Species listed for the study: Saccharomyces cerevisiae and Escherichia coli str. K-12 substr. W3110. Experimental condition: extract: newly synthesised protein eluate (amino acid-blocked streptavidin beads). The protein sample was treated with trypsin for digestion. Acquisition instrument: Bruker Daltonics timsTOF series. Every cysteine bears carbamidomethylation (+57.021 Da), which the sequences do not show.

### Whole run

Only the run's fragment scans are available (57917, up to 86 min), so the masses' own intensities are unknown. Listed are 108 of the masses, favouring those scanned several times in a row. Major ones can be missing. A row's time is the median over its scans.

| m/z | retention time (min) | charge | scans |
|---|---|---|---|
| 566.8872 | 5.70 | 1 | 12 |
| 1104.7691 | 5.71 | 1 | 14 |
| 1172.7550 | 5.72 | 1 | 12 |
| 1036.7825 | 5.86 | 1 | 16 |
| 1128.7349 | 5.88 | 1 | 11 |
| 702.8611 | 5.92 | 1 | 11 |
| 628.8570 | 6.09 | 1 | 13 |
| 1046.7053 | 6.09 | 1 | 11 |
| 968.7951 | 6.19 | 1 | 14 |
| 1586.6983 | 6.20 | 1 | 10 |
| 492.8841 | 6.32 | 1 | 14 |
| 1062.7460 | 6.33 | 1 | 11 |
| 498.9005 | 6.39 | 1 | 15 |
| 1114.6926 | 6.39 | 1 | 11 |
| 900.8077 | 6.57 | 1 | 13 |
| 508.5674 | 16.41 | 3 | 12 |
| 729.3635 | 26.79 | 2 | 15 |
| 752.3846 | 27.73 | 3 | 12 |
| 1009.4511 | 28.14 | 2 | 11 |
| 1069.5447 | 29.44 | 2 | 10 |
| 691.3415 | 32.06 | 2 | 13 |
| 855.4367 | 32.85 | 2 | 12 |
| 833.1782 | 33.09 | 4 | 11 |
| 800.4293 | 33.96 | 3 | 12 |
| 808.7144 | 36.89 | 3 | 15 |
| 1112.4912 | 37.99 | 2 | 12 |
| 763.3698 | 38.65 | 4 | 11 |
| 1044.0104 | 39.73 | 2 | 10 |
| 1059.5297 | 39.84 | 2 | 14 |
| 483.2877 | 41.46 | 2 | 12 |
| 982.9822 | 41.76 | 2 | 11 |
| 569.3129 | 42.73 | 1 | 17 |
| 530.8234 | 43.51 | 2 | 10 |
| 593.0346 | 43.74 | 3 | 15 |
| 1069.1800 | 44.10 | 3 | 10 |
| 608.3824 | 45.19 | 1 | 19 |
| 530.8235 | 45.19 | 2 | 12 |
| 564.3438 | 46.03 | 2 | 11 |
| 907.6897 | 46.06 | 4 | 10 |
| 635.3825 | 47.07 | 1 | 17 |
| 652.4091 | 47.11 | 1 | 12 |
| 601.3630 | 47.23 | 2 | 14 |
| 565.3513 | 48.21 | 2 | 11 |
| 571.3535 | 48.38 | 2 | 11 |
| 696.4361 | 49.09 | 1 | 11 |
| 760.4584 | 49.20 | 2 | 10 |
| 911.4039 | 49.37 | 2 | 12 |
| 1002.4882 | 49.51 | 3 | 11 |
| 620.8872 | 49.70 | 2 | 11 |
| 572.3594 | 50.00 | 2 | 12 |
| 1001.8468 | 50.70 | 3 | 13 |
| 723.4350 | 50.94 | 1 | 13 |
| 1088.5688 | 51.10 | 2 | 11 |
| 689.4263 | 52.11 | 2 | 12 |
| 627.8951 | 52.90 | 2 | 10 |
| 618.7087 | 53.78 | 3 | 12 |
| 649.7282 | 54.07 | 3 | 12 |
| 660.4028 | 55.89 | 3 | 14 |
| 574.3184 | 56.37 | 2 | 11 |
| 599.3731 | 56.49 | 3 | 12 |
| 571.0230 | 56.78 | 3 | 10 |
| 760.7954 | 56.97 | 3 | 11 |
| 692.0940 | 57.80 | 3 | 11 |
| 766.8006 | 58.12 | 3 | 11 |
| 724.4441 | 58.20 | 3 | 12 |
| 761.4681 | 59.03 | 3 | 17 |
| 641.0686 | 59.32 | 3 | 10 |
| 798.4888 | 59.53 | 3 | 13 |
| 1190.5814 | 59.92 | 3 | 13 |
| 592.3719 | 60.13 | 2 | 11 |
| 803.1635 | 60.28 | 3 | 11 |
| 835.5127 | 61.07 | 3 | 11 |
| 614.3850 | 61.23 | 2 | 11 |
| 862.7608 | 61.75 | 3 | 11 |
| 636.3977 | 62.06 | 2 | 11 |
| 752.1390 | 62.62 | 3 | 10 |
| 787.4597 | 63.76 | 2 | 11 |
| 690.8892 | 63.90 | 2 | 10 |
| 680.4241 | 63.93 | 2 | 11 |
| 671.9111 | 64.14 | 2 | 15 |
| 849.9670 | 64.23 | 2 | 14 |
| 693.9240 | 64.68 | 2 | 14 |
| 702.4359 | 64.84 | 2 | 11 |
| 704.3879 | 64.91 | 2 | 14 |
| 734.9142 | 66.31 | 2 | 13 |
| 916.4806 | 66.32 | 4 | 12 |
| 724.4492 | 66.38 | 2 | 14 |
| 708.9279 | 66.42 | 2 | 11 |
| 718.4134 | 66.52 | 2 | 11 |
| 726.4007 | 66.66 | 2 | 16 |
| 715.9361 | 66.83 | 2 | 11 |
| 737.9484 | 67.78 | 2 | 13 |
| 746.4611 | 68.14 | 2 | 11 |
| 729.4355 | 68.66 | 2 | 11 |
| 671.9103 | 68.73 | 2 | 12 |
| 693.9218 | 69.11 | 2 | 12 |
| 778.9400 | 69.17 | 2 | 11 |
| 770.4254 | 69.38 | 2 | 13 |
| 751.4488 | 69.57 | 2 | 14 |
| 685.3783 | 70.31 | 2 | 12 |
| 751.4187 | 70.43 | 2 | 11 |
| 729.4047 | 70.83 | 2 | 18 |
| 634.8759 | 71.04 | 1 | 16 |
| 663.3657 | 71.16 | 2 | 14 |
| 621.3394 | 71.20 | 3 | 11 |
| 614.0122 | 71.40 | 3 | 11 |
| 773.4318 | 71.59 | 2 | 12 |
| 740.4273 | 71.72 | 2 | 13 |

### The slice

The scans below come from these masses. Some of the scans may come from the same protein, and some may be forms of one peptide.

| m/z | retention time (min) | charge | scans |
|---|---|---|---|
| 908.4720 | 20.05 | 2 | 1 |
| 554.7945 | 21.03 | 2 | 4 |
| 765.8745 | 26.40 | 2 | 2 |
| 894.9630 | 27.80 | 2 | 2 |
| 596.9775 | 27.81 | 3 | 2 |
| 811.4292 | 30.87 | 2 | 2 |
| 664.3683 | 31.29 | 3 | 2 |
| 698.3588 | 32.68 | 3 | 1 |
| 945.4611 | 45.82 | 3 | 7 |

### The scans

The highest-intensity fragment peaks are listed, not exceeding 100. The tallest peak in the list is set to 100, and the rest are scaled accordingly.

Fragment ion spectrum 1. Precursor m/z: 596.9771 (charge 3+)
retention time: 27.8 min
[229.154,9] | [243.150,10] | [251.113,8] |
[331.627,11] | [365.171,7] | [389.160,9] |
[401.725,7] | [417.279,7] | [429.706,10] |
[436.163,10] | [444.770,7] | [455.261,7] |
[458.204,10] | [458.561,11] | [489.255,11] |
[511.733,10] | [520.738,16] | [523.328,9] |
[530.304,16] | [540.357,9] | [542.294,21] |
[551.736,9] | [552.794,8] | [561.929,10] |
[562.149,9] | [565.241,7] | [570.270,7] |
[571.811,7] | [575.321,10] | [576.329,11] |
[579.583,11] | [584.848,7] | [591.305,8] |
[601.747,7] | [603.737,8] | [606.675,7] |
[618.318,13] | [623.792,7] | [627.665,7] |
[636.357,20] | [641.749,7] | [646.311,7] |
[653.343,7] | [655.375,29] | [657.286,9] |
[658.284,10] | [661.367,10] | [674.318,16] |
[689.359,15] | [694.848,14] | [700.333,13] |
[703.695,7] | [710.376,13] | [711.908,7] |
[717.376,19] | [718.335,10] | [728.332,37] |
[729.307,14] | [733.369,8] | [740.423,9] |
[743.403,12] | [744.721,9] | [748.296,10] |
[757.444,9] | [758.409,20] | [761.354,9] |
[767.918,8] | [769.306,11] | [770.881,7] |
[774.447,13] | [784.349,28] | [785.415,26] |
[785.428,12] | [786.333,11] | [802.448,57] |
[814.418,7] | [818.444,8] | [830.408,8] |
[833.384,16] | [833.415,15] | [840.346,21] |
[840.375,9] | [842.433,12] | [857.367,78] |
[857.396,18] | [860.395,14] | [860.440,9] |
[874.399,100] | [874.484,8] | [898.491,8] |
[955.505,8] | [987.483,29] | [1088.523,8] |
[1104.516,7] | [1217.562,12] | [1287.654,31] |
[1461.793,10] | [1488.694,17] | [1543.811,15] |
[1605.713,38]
Shortlist:
1. INKALDFIAERENQQ (probable)
Protein: Glutamate--tRNA ligase (gltX, P04805)
Explained peaks: 401.725 b7^2, 523.328 b5-NH3, 591.305 prec-NH3^3, 636.357 b11^2, 655.375 b6, 674.318 y5, 774.447 a7, 785.415 b7-NH3, 786.333 y6-NH3, 802.448 b7, 857.367 y7-NH3, 874.399 y7, 987.483 y8

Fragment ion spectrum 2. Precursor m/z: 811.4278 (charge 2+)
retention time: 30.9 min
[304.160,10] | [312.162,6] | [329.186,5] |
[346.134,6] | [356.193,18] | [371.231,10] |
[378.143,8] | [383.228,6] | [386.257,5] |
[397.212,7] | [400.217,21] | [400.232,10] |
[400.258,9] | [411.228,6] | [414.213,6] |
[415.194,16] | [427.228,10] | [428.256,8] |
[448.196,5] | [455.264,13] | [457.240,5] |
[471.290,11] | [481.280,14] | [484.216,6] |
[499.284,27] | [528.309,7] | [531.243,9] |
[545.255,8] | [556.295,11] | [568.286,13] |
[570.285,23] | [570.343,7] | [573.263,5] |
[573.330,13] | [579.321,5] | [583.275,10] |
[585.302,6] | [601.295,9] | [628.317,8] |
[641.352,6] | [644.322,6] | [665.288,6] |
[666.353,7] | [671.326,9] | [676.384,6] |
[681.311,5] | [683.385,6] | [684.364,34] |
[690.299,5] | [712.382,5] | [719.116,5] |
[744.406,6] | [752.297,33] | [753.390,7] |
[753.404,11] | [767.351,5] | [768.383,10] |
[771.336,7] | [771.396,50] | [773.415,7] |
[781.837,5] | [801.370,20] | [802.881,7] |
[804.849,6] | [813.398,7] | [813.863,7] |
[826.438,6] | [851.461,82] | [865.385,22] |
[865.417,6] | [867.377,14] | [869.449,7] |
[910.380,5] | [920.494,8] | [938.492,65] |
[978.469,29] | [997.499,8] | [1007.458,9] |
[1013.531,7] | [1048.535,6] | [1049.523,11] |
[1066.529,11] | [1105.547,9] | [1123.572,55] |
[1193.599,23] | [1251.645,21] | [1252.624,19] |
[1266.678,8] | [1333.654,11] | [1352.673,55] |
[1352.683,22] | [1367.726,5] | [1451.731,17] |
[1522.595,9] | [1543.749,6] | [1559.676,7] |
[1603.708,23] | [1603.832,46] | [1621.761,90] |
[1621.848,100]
Shortlist:
1. VAVTGAGQSPALDVTVH (secure)
Protein: Glutamate--tRNA ligase (gltX, P04805)
Explained peaks: 356.193 y3, 371.231 b4, 397.212 internal-PALD, 400.258 a5, 428.256 b5, 455.264 y4, 471.290 a6, 481.280 b6-H2O, 499.284 b6, 570.285 y5, 666.353 b8-H2O, 683.385 y6, 684.364 b8, 753.390 b9-H2O, 771.396 b9, 851.461 y8, 920.494 y9-H2O, 938.492 y9, 1048.535 y10-H2O, 1049.523 y10-NH3, 1105.547 y11-H2O, 1123.572 y11, 1251.645 y13, 1266.678 b14, 1352.683 y14, 1367.726 b15, 1451.731 y15, 1621.848 prec

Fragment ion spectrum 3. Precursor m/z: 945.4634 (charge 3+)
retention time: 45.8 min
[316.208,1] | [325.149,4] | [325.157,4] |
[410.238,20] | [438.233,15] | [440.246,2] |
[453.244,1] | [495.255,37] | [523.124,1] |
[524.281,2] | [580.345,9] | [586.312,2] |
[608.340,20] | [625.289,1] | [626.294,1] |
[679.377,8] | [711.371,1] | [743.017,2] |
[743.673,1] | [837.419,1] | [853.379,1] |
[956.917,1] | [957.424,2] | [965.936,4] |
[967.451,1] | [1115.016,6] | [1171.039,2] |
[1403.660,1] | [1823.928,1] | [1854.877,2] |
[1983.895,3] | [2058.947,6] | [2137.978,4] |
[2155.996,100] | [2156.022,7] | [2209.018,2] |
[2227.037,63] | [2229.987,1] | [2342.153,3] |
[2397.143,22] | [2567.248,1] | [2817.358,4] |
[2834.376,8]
Shortlist: unassigned

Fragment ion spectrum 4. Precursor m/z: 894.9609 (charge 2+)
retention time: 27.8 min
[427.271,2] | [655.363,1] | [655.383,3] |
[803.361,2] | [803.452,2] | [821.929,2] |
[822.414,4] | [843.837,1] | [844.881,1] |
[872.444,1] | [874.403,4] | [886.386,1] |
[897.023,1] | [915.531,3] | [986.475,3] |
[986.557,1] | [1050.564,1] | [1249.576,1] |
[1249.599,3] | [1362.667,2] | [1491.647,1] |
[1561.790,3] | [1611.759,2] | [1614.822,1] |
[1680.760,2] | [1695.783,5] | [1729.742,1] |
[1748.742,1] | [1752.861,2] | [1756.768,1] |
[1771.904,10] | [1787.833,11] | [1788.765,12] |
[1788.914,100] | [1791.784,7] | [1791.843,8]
Shortlist:
1. INKALDFIAERENQQ (probable)
Protein: Glutamate--tRNA ligase (gltX, P04805)
Explained peaks: 427.271 b4, 655.383 b6, 803.361 y6, 821.929 b14^2, 874.403 y7, 915.531 b8, 986.557 b9, 1249.576 y10, 1362.667 y11, 1561.790 y13, 1788.914 prec

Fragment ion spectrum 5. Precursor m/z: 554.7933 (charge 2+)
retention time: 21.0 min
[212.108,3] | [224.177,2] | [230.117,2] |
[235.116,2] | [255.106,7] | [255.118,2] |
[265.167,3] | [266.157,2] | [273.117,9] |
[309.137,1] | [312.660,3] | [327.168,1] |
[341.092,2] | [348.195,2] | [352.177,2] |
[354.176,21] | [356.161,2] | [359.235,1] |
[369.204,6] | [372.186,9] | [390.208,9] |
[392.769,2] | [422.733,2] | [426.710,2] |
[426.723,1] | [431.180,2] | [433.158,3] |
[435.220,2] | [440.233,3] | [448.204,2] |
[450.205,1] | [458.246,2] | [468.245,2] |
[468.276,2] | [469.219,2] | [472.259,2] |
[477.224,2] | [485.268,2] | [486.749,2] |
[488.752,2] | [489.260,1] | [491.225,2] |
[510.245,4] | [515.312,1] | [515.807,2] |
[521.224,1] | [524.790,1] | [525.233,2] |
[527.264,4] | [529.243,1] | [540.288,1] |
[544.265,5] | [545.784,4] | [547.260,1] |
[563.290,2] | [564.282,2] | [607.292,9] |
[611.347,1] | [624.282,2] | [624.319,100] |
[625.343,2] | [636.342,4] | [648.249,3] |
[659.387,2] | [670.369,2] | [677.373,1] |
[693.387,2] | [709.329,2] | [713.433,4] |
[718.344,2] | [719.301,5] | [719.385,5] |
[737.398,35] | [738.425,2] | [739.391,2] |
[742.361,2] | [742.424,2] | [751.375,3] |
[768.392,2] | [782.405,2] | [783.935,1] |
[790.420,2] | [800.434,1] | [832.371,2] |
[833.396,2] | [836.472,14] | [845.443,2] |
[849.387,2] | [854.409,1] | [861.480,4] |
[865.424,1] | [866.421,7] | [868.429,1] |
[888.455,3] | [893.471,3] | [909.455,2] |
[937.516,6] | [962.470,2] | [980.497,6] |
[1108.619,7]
Shortlist:
1. GSQVIKAM(+15.99)MK (outside chance)
2. GSQVIKAMM(+15.99)K (outside chance)
The doubt is over which residue is modified.
Protein: Translation initiation factor IF-2 (infB, P0A706), if the peptide is right
Explained peaks for the first candidate: 255.106 b3-H2O, 273.117 b3, 312.660 y5^2, 354.176 b4-H2O, 369.204 y6^2, 372.186 b4, 468.245 b5-NH3, 485.268 b5, 545.784 prec-H2O^2, 607.292 y5-NH3, 624.319 y5, 737.398 y6, 836.472 y7, 962.470 b9

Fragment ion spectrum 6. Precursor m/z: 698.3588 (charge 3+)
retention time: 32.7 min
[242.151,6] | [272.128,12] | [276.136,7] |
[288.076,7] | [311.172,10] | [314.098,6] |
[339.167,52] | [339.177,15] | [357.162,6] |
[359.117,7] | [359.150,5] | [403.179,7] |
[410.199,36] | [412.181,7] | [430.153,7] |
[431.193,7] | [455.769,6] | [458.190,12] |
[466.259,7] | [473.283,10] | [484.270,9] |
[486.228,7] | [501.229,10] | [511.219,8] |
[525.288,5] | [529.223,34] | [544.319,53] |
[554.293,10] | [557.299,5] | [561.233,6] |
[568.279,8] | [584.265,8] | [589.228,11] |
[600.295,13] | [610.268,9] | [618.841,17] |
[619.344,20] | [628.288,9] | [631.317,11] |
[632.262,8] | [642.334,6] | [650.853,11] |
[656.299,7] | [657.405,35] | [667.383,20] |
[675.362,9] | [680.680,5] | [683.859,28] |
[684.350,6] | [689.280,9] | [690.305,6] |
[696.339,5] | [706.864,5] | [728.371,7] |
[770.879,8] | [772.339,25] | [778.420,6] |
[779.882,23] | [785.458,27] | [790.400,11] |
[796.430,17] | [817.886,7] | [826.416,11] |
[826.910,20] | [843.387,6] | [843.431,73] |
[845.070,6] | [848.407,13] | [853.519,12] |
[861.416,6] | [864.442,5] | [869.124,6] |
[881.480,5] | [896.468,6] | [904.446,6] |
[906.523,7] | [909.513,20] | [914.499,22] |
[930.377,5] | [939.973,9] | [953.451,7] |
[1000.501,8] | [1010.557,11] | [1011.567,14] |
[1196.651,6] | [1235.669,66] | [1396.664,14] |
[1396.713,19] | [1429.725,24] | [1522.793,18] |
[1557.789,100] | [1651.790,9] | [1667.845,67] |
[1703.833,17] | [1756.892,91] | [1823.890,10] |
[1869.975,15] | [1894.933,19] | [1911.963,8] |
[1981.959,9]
Shortlist:
1. VVAADDGVMPQTIEAIQHAK (probable)
Protein: Translation initiation factor IF-2 (infB, P0A706)
Explained peaks: 600.295 a7, 628.288 b7, 667.383 y6, 683.859 y12^2, 778.420 y7-H2O, 796.430 y7, 909.513 y8, 1010.557 y9, 1011.567 y9+i, 1235.669 y11, 1522.793 y14, 1823.890 y17, 1894.933 y18

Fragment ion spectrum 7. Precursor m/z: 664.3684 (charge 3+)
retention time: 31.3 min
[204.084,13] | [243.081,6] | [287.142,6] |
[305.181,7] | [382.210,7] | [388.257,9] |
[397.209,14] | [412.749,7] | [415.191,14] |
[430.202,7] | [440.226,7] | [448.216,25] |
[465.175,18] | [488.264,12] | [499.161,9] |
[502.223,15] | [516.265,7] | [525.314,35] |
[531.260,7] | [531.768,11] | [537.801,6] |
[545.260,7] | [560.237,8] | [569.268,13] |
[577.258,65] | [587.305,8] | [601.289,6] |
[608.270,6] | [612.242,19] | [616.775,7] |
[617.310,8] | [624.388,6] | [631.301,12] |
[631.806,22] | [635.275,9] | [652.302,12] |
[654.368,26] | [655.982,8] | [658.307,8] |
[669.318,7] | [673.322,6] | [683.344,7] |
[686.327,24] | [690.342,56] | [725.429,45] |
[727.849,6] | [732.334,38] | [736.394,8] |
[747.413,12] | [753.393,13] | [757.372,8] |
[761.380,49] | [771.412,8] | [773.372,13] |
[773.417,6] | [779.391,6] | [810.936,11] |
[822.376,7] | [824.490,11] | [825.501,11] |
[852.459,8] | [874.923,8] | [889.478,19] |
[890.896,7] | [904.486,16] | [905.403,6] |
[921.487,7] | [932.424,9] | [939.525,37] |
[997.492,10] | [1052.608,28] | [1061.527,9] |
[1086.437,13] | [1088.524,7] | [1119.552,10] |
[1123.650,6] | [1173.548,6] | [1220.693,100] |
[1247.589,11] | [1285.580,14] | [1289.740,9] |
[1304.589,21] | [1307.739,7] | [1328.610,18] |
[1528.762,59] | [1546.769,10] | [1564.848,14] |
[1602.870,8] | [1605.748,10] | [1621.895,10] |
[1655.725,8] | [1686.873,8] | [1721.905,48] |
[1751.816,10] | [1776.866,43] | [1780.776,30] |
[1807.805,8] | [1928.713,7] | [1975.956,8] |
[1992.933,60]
Against scan 2, this peptide measures about 369.24 Da heavier. The peaks in common include scan 2's b9. Shifted by that mass: that scan's y3 to 725.429 (y7 here), y4 to 824.490 (y8 here), y5 to 939.525 (y9 here), y6 to 1052.608 (y10 here), y8 to 1220.693 (y12 here).
Shortlist:
1. VAVTGAGQSPALDVTVHAIGK (secure)
Protein: Glutamate--tRNA ligase (gltX, P04805)
Explained peaks: 388.257 y4, 397.209 internal-PALD, 412.749 y8^2, 525.314 y5, 624.388 y6, 654.368 y13^2, 725.429 y7, 753.393 b9-H2O, 771.412 b9, 773.417 y16-H2O^2, 810.936 y17^2, 824.490 y8, 825.501 y8+i, 852.459 y18-H2O^2, 921.487 b11-H2O, 939.525 y9, 1052.608 y10, 1123.650 y11, 1220.693 y12, 1289.740 y13-H2O, 1307.739 y13, 1602.870 y17-H2O, 1721.905 y18

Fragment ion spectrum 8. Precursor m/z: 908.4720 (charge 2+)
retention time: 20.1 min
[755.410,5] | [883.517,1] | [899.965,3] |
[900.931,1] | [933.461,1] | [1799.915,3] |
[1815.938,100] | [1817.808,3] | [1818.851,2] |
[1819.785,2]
Shortlist:
1. GSSLQQGFQKPAQAVNR (uncertain)
Protein: Translation initiation factor IF-2 (infB, P0A706), if the peptide is right
Explained peaks: 755.410 y7, 883.517 y8, 899.965 prec-NH3^2, 933.461 b9, 1815.938 prec

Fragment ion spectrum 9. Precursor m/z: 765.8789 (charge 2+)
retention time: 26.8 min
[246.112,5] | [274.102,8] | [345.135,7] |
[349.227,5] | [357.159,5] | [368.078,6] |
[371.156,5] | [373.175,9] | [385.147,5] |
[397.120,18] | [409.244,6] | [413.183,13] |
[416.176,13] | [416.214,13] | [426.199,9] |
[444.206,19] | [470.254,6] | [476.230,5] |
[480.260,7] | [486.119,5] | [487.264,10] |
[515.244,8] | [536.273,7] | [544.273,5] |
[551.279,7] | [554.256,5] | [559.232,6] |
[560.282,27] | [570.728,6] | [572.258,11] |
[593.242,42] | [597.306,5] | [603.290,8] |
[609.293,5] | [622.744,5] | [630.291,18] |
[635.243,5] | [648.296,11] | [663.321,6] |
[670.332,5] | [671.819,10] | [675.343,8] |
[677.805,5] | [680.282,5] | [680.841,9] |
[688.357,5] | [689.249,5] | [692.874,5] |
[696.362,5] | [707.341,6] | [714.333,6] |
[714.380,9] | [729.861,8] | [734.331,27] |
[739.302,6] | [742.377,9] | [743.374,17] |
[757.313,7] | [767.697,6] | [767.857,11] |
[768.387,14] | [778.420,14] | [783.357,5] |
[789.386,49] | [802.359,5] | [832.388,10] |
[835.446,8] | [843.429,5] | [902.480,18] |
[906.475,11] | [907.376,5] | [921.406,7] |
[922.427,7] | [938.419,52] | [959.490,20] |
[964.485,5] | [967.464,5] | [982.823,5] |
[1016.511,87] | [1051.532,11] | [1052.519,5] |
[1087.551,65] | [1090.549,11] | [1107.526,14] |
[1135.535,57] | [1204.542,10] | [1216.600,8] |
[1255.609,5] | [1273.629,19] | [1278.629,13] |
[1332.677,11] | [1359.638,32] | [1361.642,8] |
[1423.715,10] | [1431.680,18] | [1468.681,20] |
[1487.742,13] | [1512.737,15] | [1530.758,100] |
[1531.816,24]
Shortlist:
1. VASGEAGGITQHIGAY (secure)
Protein: Translation initiation factor IF-2 (infB, P0A706)
Explained peaks: 274.102 internal-SGE, 416.214 a5, 426.199 b5-H2O, 444.206 b5, 480.260 y9^2, 515.244 b6, 544.273 y11^2, 554.256 b7-H2O, 560.282 y5, 572.258 b7, 671.819 y14-H2O^2, 675.343 b15^2, 680.841 y14^2, 707.341 y15-H2O^2, 714.380 a9, 742.377 b9, 789.386 y7, 843.429 b10, 902.480 y8, 959.490 y9, 1016.511 y10, 1087.551 y11, 1090.549 b12-H2O, 1216.600 y12, 1255.609 y13-H2O, 1273.629 y13, 1278.629 b14, 1332.677 b15-NH3, 1431.680 y15, 1530.758 prec

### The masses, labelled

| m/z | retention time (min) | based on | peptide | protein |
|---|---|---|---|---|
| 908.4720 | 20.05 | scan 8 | GSSLQQGFQKPAQAVNR (uncertain) | infB, if the peptide is right |
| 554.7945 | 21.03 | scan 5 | GSQVIKAM(+15.99)MK (only a guess) | infB, if the peptide is right |
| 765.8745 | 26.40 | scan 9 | VASGEAGGITQHIGAY | infB |
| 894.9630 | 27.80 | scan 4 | INKALDFIAERENQQ | gltX |
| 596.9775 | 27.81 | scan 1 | INKALDFIAERENQQ | gltX |
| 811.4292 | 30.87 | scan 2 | VAVTGAGQSPALDVTVH | gltX |
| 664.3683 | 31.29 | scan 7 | VAVTGAGQSPALDVTVHAIGK | gltX |
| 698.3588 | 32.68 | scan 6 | VVAADDGVMPQTIEAIQHAK | infB |
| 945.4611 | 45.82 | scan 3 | unknown | - |

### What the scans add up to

- Scans 1, 2, 4 and 7: 3 peptides of Glutamate--tRNA ligase (gltX, P04805). These scans cover residues 430-450 and 457-471 of its 471 residues.
- Scans 6 and 9: 2 peptides of Translation initiation factor IF-2 (infB, P0A706). These scans cover residues 416-431 and 468-487 of its 890 residues. Scans 5 and 8 may belong here too.